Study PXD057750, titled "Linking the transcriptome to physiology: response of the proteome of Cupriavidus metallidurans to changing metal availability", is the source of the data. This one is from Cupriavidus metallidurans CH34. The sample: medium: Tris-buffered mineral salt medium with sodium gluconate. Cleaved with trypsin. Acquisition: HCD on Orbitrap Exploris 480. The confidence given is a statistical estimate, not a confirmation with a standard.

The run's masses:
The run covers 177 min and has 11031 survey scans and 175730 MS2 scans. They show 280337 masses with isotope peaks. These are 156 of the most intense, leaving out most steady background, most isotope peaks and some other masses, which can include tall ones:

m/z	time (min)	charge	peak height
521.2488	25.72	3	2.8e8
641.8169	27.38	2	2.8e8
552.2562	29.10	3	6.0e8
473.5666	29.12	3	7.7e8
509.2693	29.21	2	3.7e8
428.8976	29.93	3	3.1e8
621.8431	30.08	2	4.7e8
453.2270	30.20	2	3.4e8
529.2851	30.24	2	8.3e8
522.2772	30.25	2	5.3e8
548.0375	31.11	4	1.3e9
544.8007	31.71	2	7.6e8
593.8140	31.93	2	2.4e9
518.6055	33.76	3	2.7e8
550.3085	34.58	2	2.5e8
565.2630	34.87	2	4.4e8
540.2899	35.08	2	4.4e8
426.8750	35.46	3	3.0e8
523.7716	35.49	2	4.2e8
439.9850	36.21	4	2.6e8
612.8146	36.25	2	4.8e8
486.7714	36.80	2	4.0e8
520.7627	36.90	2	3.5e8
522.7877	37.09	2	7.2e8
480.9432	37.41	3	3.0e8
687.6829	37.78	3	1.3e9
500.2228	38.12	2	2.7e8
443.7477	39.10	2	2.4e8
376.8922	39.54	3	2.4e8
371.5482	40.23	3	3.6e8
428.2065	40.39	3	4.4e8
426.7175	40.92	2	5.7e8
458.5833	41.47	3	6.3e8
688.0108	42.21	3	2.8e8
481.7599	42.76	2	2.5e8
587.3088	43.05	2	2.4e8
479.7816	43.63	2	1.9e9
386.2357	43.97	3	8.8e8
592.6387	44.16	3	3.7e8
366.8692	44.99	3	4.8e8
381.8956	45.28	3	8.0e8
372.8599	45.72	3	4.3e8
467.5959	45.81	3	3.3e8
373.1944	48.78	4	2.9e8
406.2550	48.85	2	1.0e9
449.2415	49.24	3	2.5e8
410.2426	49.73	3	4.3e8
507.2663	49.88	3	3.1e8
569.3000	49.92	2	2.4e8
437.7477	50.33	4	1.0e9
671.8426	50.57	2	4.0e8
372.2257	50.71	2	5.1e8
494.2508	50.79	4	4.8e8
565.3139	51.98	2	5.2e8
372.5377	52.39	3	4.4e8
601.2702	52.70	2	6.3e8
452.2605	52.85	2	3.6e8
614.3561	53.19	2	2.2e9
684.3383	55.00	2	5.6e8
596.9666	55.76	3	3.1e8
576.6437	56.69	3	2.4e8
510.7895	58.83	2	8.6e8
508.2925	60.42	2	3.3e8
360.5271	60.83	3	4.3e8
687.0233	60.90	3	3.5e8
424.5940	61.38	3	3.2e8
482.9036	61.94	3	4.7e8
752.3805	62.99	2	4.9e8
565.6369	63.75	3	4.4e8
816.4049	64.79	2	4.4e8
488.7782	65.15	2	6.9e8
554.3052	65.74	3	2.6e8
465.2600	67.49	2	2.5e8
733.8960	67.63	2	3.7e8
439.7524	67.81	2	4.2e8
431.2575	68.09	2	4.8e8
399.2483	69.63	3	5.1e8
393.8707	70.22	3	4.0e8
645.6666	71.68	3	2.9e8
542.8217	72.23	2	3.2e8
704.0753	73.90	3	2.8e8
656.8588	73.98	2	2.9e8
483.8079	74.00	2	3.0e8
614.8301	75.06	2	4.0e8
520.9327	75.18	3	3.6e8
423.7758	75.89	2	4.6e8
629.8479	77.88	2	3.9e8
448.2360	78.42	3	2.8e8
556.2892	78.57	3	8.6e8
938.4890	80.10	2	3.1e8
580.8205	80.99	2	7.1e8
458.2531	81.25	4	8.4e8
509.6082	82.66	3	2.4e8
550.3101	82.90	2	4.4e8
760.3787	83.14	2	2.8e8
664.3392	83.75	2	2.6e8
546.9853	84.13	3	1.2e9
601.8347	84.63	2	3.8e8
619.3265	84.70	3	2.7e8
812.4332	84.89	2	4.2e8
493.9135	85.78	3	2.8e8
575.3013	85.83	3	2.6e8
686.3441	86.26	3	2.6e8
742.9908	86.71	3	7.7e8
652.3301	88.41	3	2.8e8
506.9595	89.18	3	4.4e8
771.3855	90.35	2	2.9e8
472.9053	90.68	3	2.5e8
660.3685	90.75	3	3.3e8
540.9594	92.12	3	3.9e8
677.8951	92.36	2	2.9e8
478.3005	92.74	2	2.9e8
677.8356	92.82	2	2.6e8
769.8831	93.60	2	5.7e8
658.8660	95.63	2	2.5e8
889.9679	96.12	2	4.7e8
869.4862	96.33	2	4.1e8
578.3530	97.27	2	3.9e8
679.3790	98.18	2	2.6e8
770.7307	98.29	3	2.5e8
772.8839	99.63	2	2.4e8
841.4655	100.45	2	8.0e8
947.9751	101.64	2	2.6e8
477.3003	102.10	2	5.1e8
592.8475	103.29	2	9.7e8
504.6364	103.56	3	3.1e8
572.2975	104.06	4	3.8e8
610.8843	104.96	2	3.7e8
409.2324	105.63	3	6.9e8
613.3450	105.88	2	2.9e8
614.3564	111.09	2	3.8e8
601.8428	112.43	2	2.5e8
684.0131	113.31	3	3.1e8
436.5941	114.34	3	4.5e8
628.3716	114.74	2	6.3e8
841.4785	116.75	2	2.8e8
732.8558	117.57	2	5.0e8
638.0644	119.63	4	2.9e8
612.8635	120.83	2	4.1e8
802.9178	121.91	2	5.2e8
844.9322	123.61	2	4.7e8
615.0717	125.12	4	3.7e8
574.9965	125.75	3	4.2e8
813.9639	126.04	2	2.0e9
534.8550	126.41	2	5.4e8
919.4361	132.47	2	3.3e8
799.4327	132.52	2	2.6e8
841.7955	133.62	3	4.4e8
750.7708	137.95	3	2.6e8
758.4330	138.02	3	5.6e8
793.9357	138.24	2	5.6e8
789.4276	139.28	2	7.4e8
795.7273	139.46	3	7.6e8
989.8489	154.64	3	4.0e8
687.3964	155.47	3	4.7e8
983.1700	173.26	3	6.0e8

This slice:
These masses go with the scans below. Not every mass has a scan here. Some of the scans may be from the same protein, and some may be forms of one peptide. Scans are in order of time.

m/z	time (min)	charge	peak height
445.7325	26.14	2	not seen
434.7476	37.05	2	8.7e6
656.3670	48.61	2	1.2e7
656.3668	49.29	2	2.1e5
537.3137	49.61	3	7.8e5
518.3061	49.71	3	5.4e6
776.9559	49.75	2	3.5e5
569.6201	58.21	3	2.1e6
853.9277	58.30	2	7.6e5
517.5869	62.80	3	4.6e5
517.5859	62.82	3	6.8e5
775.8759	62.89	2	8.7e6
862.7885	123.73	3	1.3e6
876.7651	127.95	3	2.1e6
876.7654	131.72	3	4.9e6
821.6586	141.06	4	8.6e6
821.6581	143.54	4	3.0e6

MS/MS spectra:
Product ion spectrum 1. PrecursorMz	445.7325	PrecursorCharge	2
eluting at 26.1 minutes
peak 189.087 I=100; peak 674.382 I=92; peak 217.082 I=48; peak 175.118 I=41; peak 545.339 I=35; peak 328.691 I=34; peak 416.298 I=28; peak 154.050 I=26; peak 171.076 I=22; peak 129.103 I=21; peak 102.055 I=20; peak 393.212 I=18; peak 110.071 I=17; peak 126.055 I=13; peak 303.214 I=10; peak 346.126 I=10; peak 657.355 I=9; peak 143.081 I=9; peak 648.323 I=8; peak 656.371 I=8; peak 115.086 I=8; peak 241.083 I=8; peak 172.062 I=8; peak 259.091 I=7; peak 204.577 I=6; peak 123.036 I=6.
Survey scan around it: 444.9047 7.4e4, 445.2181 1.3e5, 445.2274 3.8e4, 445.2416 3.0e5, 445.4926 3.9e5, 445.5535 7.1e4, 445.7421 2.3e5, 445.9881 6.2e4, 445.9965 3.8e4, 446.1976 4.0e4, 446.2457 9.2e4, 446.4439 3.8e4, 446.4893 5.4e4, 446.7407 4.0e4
Interpreted peaks:
175.118: y1 +R
303.214: y2 +K
416.298: y3 +L
545.339: y4 +E
674.382: y5 +E
217.082: b2 +SE
346.126: b3 +E
656.371: y5-H2O
657.355: y5-NH3
328.691: y5-H2O++
393.212: y6-H2O++
189.087: a2
241.083: internal EE-H2O
259.091: internal EE
102.055: E immonium
Best candidate: SEEELKR, probability 99%
Source protein: Peptidase M16-like protein (Zn-dependent peptidase) (Rmet_0282, Q1LRQ8)

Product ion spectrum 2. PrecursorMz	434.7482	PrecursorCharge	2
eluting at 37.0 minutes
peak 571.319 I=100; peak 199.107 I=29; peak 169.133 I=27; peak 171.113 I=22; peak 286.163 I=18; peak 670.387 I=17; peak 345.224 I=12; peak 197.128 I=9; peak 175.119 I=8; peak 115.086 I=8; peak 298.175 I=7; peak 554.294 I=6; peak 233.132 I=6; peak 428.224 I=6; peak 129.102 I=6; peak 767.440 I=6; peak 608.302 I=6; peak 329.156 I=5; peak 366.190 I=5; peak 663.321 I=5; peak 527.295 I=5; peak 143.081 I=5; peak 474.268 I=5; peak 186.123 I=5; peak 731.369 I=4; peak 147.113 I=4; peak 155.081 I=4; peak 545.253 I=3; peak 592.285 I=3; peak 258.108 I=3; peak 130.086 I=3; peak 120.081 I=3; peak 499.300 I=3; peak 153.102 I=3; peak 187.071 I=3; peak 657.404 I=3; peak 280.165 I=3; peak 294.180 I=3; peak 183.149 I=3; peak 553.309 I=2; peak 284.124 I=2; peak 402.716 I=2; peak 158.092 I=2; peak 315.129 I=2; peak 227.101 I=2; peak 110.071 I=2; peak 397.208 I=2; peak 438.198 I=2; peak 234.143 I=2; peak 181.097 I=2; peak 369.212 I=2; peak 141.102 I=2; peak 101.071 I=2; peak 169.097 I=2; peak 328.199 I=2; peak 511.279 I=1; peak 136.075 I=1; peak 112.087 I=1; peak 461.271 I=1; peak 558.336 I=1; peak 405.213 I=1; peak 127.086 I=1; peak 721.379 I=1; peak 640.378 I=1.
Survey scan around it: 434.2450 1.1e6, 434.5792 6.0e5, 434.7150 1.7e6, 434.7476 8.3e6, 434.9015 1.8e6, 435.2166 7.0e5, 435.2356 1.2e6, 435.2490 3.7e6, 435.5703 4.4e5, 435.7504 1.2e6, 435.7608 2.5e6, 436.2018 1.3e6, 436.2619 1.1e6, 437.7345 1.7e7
Interpreted peaks:
175.119: y1 +R
345.224: y3 +GL
474.268: y4 +E
571.319: y5 +P
286.163: y5++
670.387: y6 +V
767.440: y7 +P
199.107: b2 +TP
298.175: b3 +V
158.092: y1-NH3
328.199: y3-NH3
553.309: y5-H2O
554.294: y5-NH3
181.097: b2-H2O
280.165: b3-H2O
171.113: a2
169.133: internal PV-CO
187.071: internal EG
197.128: internal PV
227.101: internal PE
284.124: internal PEG
294.180: internal PVP
397.208: internal PEGL
112.087: R-NH3 immonium
Best candidate: TPVPEGLR, probability 99%
Source protein: Peptidase M16-like protein (Zn-dependent peptidase) (Rmet_0282, Q1LRQ8)

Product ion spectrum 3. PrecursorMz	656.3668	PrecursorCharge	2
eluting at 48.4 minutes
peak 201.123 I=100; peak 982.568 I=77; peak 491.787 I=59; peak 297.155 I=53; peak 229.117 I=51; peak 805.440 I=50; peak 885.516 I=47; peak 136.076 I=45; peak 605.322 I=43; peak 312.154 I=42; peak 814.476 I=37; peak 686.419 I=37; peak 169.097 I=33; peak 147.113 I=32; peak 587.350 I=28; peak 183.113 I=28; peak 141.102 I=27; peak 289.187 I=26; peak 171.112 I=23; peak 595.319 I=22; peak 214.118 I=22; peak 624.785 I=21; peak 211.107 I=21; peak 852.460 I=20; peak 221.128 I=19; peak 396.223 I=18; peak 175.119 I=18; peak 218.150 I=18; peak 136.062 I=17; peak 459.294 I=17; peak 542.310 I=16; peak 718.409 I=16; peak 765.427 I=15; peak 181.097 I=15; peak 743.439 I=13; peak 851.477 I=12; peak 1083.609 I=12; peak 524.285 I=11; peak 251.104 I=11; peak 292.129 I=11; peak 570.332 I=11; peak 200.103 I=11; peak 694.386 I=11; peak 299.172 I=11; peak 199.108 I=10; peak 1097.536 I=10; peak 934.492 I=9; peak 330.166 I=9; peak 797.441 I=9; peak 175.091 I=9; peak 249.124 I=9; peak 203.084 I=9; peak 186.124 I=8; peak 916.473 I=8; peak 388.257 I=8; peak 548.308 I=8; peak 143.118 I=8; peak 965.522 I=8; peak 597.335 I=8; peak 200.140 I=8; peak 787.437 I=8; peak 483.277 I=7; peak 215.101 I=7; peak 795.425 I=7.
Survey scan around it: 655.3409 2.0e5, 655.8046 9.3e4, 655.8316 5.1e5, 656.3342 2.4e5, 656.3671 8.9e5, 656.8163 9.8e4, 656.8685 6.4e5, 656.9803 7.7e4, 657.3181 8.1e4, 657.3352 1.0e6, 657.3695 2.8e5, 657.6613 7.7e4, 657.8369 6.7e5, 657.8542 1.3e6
Interpreted peaks:
147.113: y1 +K
218.150: y2 +A
289.187: y3 +A
388.257: y4 +V
459.294: y5 +A
587.350: y6 +Q
686.419: y7 +V
814.476: y8 +Q
885.516: y9 +A
982.568: y10 +P
491.787: y10++
1083.609: y11 +T
542.310: y11++
229.117: b2 +EV
330.166: b3 +T
200.140: y2-H2O
483.277: y10-NH3++
211.107: b2-H2O
312.154: b3-H2O
201.123: a2
141.102: internal PA-CO
143.118: internal AV-CO
169.097: internal PA
171.112: internal AV
181.097: internal TP-H2O
199.108: internal TP
200.103: internal AQ
297.155: internal PAQ
299.172: internal AQV
396.223: internal PAQV
524.285: internal PAQVQ
595.319: internal PAQVQA
Best candidate: EVTPAQVQAVAAK, probability 99%
Source protein: Peptidase M16-like protein (Zn-dependent peptidase) (Rmet_0282, Q1LRQ8)

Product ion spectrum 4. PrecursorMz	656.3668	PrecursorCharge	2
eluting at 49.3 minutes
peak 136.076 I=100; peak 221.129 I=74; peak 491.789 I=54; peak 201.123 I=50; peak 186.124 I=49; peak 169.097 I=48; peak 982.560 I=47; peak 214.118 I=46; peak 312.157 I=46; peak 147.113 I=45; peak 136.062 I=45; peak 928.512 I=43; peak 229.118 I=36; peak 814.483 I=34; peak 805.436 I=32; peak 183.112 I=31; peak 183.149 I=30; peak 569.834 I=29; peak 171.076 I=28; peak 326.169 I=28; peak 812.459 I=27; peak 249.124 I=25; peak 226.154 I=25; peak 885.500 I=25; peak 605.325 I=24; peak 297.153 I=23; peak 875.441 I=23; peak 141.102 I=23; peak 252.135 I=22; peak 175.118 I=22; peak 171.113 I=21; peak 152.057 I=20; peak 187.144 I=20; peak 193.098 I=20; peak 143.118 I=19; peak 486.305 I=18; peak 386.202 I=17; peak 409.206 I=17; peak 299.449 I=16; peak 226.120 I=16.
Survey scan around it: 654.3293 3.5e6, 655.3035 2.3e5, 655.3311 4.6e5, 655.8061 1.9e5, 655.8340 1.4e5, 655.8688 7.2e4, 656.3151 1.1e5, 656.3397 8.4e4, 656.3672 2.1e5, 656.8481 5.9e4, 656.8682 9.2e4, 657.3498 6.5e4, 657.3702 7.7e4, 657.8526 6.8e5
Same precursor as scan 3. Recurring here: scan 3's b2, y1, y8, y9, y10 and y10++.
Interpreted peaks:
147.113: y1 +K
814.483: y8
885.500: y9 +A
982.560: y10 +P
491.789: y10++
229.118: b2 +EV
312.157: b3-H2O
409.206: b4-H2O
201.123: a2
297.153: internal PAQ
Best candidate: EVTPAQVQAVAAK, probability 90%
Source protein: Peptidase M16-like protein (Zn-dependent peptidase) (Rmet_0282, Q1LRQ8)

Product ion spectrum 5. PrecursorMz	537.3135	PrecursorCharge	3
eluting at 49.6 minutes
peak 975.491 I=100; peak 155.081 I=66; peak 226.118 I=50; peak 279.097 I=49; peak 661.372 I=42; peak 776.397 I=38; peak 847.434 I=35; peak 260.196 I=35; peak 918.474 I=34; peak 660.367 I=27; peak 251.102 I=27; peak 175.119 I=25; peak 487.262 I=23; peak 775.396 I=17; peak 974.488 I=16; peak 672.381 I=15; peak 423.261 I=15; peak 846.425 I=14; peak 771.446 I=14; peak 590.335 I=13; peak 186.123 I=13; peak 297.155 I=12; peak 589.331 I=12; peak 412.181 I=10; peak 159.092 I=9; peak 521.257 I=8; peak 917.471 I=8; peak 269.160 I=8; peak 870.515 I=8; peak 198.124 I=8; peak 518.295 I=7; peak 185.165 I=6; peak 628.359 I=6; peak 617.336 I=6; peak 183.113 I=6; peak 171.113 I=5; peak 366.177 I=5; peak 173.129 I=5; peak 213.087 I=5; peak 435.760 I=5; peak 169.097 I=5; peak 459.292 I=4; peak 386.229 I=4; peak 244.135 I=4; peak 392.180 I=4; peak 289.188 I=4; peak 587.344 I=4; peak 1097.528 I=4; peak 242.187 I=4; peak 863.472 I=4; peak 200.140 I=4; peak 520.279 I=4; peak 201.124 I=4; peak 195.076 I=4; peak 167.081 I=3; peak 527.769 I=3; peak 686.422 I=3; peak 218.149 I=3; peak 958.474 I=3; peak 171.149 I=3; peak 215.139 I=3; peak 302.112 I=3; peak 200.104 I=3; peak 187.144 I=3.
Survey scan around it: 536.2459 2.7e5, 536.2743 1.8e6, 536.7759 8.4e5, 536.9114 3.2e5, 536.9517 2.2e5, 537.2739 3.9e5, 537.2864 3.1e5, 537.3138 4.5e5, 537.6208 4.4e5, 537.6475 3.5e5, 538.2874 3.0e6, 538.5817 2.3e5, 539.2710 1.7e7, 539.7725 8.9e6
Interpreted peaks:
218.149: y2 +AK
289.188: y3 +A
459.292: y5 +AV
587.344: y6 +Q
686.422: y7 +V
171.113: b1 +[Carbamidomethyl]-I
628.359: b5
661.372: b12++
200.140: y2-H2O
201.124: y2-NH3
Best candidate: [Carbamidomethyl]-IKEVTPAQVQAVAAK, probability 30%; else IK[Carbamidomethyl]EVTPAQVQAVAAK, probability 5%; else other, probability 65%
Localization is not certain.
Source protein: Peptidase M16-like protein (Zn-dependent peptidase) (Rmet_0282, Q1LRQ8), if the peptide is right

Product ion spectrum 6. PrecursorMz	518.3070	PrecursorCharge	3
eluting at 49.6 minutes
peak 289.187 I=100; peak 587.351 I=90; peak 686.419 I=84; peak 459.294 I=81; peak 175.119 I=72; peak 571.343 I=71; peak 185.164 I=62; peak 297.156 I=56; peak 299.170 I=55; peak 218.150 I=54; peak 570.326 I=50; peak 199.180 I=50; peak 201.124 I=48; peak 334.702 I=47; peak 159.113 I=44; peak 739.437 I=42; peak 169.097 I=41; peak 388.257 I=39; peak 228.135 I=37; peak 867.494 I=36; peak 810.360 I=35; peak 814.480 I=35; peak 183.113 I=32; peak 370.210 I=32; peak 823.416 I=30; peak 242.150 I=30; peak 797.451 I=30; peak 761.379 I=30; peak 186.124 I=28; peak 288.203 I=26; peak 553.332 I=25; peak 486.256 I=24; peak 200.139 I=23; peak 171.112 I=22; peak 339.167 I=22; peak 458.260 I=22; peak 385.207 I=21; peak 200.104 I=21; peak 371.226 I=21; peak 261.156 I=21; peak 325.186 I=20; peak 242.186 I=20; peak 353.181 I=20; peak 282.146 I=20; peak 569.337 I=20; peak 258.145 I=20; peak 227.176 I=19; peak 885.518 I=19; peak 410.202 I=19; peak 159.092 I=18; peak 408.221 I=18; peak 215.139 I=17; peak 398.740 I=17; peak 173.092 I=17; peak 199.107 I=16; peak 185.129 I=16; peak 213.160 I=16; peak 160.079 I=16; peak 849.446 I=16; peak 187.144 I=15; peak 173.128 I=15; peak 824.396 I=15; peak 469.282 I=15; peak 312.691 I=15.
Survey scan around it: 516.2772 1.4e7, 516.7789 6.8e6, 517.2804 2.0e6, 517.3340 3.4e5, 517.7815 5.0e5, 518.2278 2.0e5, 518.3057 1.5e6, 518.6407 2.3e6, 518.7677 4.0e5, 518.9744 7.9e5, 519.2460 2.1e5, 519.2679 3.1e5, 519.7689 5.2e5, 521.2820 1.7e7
Relative to scan 3, the neutral mass is about 241.18 Da heavier. Shared peaks include scan 3's y2, y3, y4, y5, y6, y7, y8 and y9. Shifted by that mass: scan 3's b3 to 571.343 (b5 here).
Interpreted peaks:
218.150: y2 +AK
289.187: y3 +A
388.257: y4 +V
459.294: y5 +A
587.351: y6 +Q
686.419: y7 +V
814.480: y8 +Q
885.518: y9 +A
242.186: b2 +IK
371.226: b3 +E
571.343: b5 +VT
334.702: b6++ +P
739.437: b7 +A
867.494: b8 +Q
200.139: y2-H2O
201.124: y2-NH3
570.326: y6-NH3
797.451: y8-NH3
553.332: b5-H2O
169.097: internal PA
171.112: internal AV
199.107: internal TP
200.104: internal AQ
228.135: internal QV
242.150: internal AVA
258.145: internal KE
297.156: internal PAQ
299.170: internal AQV
370.210: internal QAVA
458.260: internal KEVT
Best candidate: IKEVTPAQVQAVAAK, probability 99%
Source protein: Peptidase M16-like protein (Zn-dependent peptidase) (Rmet_0282, Q1LRQ8)

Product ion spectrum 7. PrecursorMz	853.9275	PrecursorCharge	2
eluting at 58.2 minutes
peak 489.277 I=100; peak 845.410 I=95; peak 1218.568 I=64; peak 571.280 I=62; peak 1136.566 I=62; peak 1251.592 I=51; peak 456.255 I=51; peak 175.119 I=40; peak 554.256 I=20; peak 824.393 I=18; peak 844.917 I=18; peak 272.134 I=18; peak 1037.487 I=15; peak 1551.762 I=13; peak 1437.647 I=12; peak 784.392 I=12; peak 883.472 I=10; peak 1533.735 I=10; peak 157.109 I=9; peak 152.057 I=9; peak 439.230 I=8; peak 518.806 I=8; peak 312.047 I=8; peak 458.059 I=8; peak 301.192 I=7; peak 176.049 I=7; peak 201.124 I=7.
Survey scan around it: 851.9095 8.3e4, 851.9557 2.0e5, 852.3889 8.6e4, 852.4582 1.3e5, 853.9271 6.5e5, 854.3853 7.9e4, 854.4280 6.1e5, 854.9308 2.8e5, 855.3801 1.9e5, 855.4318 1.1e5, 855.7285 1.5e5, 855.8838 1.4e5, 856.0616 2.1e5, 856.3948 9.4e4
Interpreted peaks:
175.119: y1 +R
489.277: y4 +SIN
824.393: y7 +GYD
1037.487: y9 +NV
1136.566: y10 +V
1251.592: y11 +D
1437.647: y13 +AD
456.255: b4
571.280: b5 +D
784.392: b7 +VN
1218.568: b11
157.109: y1-H2O
272.134: y2-NH3
439.230: b4-NH3
554.256: b5-NH3
844.917: p-H2O++
845.410: p-NH3++
201.124: internal SI
Best candidate: RLADDVNVGYDSINR, probability 99%
Source protein: Peptidase M16-like protein (Zn-dependent peptidase) (Rmet_0282, Q1LRQ8)

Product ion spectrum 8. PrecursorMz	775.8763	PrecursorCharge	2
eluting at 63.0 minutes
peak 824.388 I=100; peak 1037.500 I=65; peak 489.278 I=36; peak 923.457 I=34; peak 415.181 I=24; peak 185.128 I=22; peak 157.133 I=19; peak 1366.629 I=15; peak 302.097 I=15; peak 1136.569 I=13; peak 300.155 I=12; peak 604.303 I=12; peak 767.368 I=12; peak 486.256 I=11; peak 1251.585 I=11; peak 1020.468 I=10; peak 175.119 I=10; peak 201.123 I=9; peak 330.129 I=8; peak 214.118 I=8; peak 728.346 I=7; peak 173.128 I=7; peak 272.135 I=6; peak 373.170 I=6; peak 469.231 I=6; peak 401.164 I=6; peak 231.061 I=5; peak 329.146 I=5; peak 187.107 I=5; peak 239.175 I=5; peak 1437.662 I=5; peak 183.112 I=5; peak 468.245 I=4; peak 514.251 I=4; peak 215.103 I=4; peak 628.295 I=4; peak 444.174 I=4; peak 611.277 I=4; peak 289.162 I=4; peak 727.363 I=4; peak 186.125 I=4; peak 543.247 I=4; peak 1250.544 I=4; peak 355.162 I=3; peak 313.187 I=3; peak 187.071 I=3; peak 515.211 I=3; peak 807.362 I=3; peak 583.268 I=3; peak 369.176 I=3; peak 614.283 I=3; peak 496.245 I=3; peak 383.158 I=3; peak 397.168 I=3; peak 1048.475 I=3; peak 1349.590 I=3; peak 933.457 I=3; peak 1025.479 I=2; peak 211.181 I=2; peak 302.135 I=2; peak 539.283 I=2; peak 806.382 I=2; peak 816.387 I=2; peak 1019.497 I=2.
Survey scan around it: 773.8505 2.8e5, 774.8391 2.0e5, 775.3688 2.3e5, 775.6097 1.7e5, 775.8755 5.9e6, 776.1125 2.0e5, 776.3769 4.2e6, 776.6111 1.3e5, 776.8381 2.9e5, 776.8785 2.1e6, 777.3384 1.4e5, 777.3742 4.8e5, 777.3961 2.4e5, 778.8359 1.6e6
Against scan 7, this peptide measures about 156.10 Da lighter. The peaks in common include scan 7's y1, y4, y7, y9, y10, y11 and y13. Shifted by that mass: that scan's b4 to 300.155 (b3 here), b5 to 415.181 (b4 here), b7 to 628.295 (b6 here).
Interpreted peaks:
175.119: y1 +R
289.162: y2 +N
489.278: y4 +SI
604.303: y5 +D
767.368: y6 +Y
824.388: y7 +G
923.457: y8 +V
1037.500: y9 +N
1136.569: y10 +V
1251.585: y11 +D
1366.629: y12 +D
1437.662: y13 +A
185.128: b2 +LA
300.155: b3 +D
415.181: b4 +D
514.251: b5 +V
628.295: b6 +N
727.363: b7 +V
272.135: y2-NH3
806.382: y7-H2O
807.362: y7-NH3
1019.497: y9-H2O
1020.468: y9-NH3
1349.590: y12-NH3
397.168: b4-H2O
496.245: b5-H2O
157.133: a2
486.256: a5
173.128: internal SI-CO
183.112: internal SI-H2O
186.125: internal VN-CO
187.071: internal AD
187.107: internal DV-CO
201.123: internal SI
214.118: internal VN
215.103: internal DV
231.061: internal DD
302.097: internal ADD
313.187: internal VNV
329.146: internal DVN
330.129: internal DDV
401.164: internal ADDV
444.174: internal DDVN
Best candidate: LADDVNVGYDSINR, probability 99%
Source protein: Peptidase M16-like protein (Zn-dependent peptidase) (Rmet_0282, Q1LRQ8)

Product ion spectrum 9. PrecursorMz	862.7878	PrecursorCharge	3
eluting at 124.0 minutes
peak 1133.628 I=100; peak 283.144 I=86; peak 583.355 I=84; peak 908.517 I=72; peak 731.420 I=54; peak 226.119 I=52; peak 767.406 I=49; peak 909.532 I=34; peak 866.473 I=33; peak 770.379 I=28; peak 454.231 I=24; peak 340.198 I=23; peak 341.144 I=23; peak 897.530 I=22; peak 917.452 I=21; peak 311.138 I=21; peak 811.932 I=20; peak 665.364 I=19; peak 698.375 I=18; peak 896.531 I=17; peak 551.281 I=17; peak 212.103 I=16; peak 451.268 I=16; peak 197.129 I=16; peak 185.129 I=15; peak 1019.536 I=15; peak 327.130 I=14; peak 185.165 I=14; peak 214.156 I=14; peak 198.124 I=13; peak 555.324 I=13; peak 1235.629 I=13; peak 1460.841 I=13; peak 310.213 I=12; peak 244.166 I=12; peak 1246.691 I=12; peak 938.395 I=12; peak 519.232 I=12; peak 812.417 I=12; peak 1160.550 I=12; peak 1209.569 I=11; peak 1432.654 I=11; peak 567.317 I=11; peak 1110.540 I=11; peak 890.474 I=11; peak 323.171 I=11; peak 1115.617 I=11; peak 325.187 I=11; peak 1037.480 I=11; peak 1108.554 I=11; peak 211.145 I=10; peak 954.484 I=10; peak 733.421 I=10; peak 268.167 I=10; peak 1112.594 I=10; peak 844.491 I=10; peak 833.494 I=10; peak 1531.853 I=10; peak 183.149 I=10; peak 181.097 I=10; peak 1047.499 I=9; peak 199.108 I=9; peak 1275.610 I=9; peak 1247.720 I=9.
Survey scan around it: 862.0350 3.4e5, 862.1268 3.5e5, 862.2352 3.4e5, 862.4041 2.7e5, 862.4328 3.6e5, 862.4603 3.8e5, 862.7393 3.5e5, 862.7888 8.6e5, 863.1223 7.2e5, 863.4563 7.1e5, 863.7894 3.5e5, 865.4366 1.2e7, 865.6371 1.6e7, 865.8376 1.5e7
Interpreted peaks:
244.166: y2 +PK
583.355: y5 +PNK
698.375: y6 +D
908.517: y8 +PI
1133.628: y10 +PQ
567.317: y10++
1460.841: y13 +TLL
311.138: b2 +YF
1115.617: y10-H2O
938.395: b8-H2O
283.144: a2
323.171: internal PQP
327.130: internal DPN
340.198: internal PNK
454.231: internal QPID
551.281: internal PQPID
665.364: internal PIDPNK
Best candidate: YFSDDNLTVATLLPQPIDPNKPK, probability 90%
Source protein: Peptidase M16-like protein (Zn-dependent peptidase) (Rmet_0282, Q1LRQ8)

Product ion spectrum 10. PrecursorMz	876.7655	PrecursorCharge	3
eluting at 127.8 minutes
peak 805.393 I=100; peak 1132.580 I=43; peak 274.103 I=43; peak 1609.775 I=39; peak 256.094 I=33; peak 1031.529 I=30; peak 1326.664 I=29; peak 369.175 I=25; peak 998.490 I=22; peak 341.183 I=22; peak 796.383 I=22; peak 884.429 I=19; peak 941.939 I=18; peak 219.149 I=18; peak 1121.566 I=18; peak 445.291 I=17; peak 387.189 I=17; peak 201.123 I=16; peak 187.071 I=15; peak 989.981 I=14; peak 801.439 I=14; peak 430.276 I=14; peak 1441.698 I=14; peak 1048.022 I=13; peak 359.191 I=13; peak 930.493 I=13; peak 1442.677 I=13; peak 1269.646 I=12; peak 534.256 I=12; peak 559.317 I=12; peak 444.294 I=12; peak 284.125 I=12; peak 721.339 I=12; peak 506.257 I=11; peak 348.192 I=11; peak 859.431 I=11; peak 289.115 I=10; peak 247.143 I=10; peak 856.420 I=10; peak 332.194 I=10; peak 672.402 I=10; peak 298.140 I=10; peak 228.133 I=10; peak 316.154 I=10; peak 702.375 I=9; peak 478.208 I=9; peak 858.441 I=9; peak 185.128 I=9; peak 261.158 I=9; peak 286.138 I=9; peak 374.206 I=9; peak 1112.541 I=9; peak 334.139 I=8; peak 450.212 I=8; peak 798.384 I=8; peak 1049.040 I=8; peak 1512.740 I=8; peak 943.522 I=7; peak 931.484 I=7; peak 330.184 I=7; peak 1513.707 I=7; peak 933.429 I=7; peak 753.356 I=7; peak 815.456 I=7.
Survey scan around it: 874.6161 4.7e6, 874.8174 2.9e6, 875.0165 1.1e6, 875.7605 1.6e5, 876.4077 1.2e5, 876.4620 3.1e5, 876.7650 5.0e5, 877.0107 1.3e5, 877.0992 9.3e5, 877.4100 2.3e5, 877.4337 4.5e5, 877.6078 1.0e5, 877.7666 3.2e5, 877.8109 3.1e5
Interpreted peaks:
430.276: y4
559.317: y5 +E
672.402: y6 +I
801.439: y7 +E
930.493: y8 +E
1031.529: y9 +T
1132.580: y10 +T
1269.646: y11 +H
1326.664: y12 +G
1441.698: y13 +N[Deamidated]
721.339: y13++
1512.740: y14 +A
1609.775: y15 +P
805.393: y15++
884.429: y17++ +GT
941.939: y18++ +D
998.490: y19++ +L
1048.022: y20++ +V
1121.566: y21++ +F
187.071: b2 +AD
274.103: b3 +S
387.189: b4 +L
534.256: b5 +F
796.383: y15-H2O++
933.429: y18-NH3++
989.981: y19-NH3++
1112.541: y21-H2O++
256.094: b3-H2O
369.175: b4-H2O
359.191: a4
506.257: a5
185.128: internal AL
201.123: internal SL
219.149: internal FV-CO
247.143: internal FV
261.158: internal LF
284.125: internal PAN[Deamidated]
286.138: internal LDG
330.184: internal SLF-H2O
348.192: internal SLF
478.208: internal PAN[Deamidated]GH
Best candidate: ADSLFVLDGTPAN[Deamidated]GHTTEEIEAALR, probability 99%
Source protein: Peptidase M16-like protein (Zn-dependent peptidase) (Rmet_0282, Q1LRQ8)

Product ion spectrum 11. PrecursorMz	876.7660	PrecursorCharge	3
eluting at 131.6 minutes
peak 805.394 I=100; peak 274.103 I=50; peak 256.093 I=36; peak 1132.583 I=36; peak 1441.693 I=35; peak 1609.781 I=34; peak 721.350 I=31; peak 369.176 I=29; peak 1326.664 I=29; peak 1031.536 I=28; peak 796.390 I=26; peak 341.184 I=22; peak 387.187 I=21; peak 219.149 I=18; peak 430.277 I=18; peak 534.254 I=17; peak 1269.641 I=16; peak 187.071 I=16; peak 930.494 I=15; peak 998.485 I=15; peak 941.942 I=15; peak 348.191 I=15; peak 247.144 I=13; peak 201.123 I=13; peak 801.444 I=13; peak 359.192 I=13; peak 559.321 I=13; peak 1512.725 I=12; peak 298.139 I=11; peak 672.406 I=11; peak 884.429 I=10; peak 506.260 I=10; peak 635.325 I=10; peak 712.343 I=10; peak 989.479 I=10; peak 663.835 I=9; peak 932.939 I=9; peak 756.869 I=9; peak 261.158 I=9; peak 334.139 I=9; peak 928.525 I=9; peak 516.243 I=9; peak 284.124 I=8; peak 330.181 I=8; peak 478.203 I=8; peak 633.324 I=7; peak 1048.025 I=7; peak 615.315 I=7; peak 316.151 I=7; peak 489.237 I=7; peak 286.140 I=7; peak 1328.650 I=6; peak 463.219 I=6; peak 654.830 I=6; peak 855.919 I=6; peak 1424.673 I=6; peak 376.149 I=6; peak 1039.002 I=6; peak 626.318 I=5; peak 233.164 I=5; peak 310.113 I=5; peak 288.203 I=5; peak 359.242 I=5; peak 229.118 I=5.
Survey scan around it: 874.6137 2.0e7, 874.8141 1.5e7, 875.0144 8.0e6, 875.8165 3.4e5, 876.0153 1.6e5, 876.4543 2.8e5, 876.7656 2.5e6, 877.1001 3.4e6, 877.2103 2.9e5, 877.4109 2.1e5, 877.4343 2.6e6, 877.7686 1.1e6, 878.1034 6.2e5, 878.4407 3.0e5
The same precursor as scan 10, but 4 min later. The peaks in common include that scan's y13++, y14, y15, y15++, y17++, y18++, y19++ and y20++.
Interpreted peaks:
288.203: y2 +LR
359.242: y3 +A
430.277: y4 +A
559.321: y5 +E
672.406: y6 +I
801.444: y7 +E
930.494: y8 +E
1031.536: y9 +T
1132.583: y10 +T
1269.641: y11 +H
635.325: y11++
1326.664: y12 +G
663.835: y12++
1441.693: y13 +N[Deamidated]
721.350: y13++
1512.725: y14 +A
756.869: y14++
1609.781: y15 +P
805.394: y15++
855.919: y16++ +T
884.429: y17++ +G
941.942: y18++ +D
998.485: y19++ +L
1048.025: y20++ +V
187.071: b2 +AD
274.103: b3 +S
387.187: b4 +L
534.254: b5 +F
633.324: b6 +V
626.318: y11-H2O++
654.830: y12-H2O++
1424.673: y13-NH3
712.343: y13-H2O++
796.390: y15-H2O++
932.939: y18-H2O++
989.479: y19-H2O++
256.093: b3-H2O
369.176: b4-H2O
516.243: b5-H2O
615.315: b6-H2O
359.192: a4
506.260: a5
201.123: internal SL
219.149: internal FV-CO
229.118: internal LD
233.164: internal LF-CO
247.144: internal FV
261.158: internal LF
284.124: internal PAN[Deamidated]
286.140: internal LDG
298.139: internal DSL-H2O
310.113: internal N[Deamidated]GH
316.151: internal DSL
330.181: internal SLF-H2O
348.191: internal SLF
463.219: internal DSLF
478.203: internal PAN[Deamidated]GH
Best candidate: ADSLFVLDGTPAN[Deamidated]GHTTEEIEAALR, probability 99%
Source protein: Peptidase M16-like protein (Zn-dependent peptidase) (Rmet_0282, Q1LRQ8)

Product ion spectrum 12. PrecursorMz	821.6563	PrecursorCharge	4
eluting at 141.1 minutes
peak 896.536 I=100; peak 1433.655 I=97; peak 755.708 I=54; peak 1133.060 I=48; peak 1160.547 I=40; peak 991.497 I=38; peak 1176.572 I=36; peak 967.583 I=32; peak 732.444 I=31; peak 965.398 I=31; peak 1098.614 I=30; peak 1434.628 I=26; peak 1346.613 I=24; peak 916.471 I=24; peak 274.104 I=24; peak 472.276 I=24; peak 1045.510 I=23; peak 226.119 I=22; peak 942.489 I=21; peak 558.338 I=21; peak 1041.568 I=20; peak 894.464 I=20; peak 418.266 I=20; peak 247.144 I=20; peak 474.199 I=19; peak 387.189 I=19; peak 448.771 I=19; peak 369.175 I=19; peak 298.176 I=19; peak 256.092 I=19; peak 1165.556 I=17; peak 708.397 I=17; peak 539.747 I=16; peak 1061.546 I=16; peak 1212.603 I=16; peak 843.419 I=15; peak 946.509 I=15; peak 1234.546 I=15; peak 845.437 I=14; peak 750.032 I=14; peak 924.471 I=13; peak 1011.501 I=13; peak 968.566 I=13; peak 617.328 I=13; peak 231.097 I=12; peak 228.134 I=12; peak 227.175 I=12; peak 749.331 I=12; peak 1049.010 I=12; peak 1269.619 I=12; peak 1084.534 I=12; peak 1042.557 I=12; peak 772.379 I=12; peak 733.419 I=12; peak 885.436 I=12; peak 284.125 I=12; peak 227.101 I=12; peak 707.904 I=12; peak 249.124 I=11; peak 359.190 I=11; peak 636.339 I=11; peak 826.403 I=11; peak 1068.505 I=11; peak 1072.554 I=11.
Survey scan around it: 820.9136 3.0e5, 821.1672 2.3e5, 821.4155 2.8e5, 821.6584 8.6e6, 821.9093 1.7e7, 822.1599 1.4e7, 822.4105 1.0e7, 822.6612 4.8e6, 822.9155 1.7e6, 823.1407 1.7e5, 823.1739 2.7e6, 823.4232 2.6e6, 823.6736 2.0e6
Relative to scan 11, the neutral mass is about 655.32 Da heavier. The peaks in common include scan 11's b3 and b4. Moved by the same mass, divided by the ion's charge: scan 11's y12++ to 991.497 (y17++ here), y13++ to 1049.010 (y18++ here), y14++ to 1084.534 (y19++ here), y15++ to 1133.060 (y20++ here), y18++ to 1269.619 (y23++ here).
Interpreted peaks:
472.276: y7++
894.464: y15++
991.497: y17++ +GH
1049.010: y18++ +N[Deamidated]
1084.534: y19++ +A
1133.060: y20++ +P
755.708: y20+++
1269.619: y23++ +DGT
274.104: b3 +ADS
387.189: b4 +L
256.092: b3-H2O
369.175: b4-H2O
843.419: b8-H2O
359.190: a4
284.125: internal PAN[Deamidated]
Best candidate: ADSLFVLDGTPAN[Deamidated]GHTTEEIEAALREEIQR, probability 90%
Source protein: Peptidase M16-like protein (Zn-dependent peptidase) (Rmet_0282, Q1LRQ8)

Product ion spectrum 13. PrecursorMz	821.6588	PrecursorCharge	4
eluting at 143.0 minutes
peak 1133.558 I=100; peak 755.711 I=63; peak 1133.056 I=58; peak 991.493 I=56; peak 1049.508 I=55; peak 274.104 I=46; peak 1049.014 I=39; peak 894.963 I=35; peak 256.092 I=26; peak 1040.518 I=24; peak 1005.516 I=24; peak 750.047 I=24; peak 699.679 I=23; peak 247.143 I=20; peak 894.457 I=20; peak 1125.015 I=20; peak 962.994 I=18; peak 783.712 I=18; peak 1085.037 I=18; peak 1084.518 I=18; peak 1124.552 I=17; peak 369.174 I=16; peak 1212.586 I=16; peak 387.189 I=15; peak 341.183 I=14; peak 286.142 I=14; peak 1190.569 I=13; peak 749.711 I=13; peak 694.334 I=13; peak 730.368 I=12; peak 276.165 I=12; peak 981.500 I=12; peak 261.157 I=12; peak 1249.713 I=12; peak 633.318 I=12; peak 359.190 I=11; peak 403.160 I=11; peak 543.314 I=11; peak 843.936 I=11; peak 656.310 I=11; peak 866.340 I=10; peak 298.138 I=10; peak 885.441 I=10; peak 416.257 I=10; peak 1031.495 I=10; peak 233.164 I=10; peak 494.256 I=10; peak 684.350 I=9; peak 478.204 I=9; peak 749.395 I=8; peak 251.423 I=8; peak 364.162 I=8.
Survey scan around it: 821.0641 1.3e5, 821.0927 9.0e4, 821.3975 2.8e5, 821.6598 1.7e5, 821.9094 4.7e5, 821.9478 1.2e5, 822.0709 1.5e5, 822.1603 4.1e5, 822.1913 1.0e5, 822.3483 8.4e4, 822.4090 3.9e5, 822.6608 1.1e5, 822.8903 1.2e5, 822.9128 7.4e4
The same precursor as scan 12, but 2 min later. Recurring here: that scan's b3, b4, y15++, y17++, y18++, y19++, y20++ and y20+++.
Interpreted peaks:
416.257: y3 +IQR
543.314: y9++
843.936: y14++
894.457: y15++ +T
962.994: y16++ +H
991.493: y17++ +G
1049.014: y18++ +N[Deamidated]
699.679: y18+++
1084.518: y19++ +A
1133.056: y20++ +P
755.711: y20+++
274.104: b3 +ADS
387.189: b4 +L
633.318: b6 +FV
885.441: y15-H2O++
1040.518: y18-NH3++
1124.552: y20-NH3++
256.092: b3-H2O
369.174: b4-H2O
359.190: a4
247.143: internal FV
286.142: internal LDG
478.204: internal PAN[Deamidated]GH
894.963: y15++ 13C
1049.508: y18++ 13C
1133.558: y20++ 13C
Best candidate: ADSLFVLDGTPAN[Deamidated]GHTTEEIEAALREEIQR, probability 90%
Source protein: Peptidase M16-like protein (Zn-dependent peptidase) (Rmet_0282, Q1LRQ8)

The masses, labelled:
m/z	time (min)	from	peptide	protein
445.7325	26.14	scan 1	SEEELKR	Peptidase M16-like protein (Zn-dependent peptidase) (Q1LRQ8)
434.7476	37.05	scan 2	TPVPEGLR	Peptidase M16-like protein (Zn-dependent peptidase) (Q1LRQ8)
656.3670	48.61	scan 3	EVTPAQVQAVAAK	Peptidase M16-like protein (Zn-dependent peptidase) (Q1LRQ8)
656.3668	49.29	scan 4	EVTPAQVQAVAAK	Peptidase M16-like protein (Zn-dependent peptidase) (Q1LRQ8)
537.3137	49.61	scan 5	[Carbamidomethyl]-IKEVTPAQVQAVAAK (only a guess)	Peptidase M16-like protein (Zn-dependent peptidase) (Q1LRQ8), if the peptide is right
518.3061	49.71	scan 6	IKEVTPAQVQAVAAK	Peptidase M16-like protein (Zn-dependent peptidase) (Q1LRQ8)
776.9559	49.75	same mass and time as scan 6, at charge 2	IKEVTPAQVQAVAAK	Peptidase M16-like protein (Zn-dependent peptidase) (Q1LRQ8)
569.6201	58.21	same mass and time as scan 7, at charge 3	RLADDVNVGYDSINR	Peptidase M16-like protein (Zn-dependent peptidase) (Q1LRQ8)
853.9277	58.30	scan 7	RLADDVNVGYDSINR	Peptidase M16-like protein (Zn-dependent peptidase) (Q1LRQ8)
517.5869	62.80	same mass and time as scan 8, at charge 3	LADDVNVGYDSINR	Peptidase M16-like protein (Zn-dependent peptidase) (Q1LRQ8)
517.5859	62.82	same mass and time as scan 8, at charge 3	LADDVNVGYDSINR	Peptidase M16-like protein (Zn-dependent peptidase) (Q1LRQ8)
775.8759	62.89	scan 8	LADDVNVGYDSINR	Peptidase M16-like protein (Zn-dependent peptidase) (Q1LRQ8)
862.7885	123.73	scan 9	YFSDDNLTVATLLPQPIDPNKPK	Peptidase M16-like protein (Zn-dependent peptidase) (Q1LRQ8)
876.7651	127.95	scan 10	ADSLFVLDGTPAN[Deamidated]GHTTEEIEAALR	Peptidase M16-like protein (Zn-dependent peptidase) (Q1LRQ8)
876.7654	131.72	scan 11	ADSLFVLDGTPAN[Deamidated]GHTTEEIEAALR	Peptidase M16-like protein (Zn-dependent peptidase) (Q1LRQ8)
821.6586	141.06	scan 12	ADSLFVLDGTPAN[Deamidated]GHTTEEIEAALREEIQR	Peptidase M16-like protein (Zn-dependent peptidase) (Q1LRQ8)
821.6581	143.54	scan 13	ADSLFVLDGTPAN[Deamidated]GHTTEEIEAALREEIQR	Peptidase M16-like protein (Zn-dependent peptidase) (Q1LRQ8)

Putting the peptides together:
- Scans 1, 2, 3, 4, 6, 7, 8, 9, 10, 11, 12 and 13: 9 peptides of Peptidase M16-like protein (Zn-dependent peptidase) (Rmet_0282, Q1LRQ8). These scans cover residues 358-402, 409-415 and 458-503 of its 504 residues. Scan 5 may belong here too.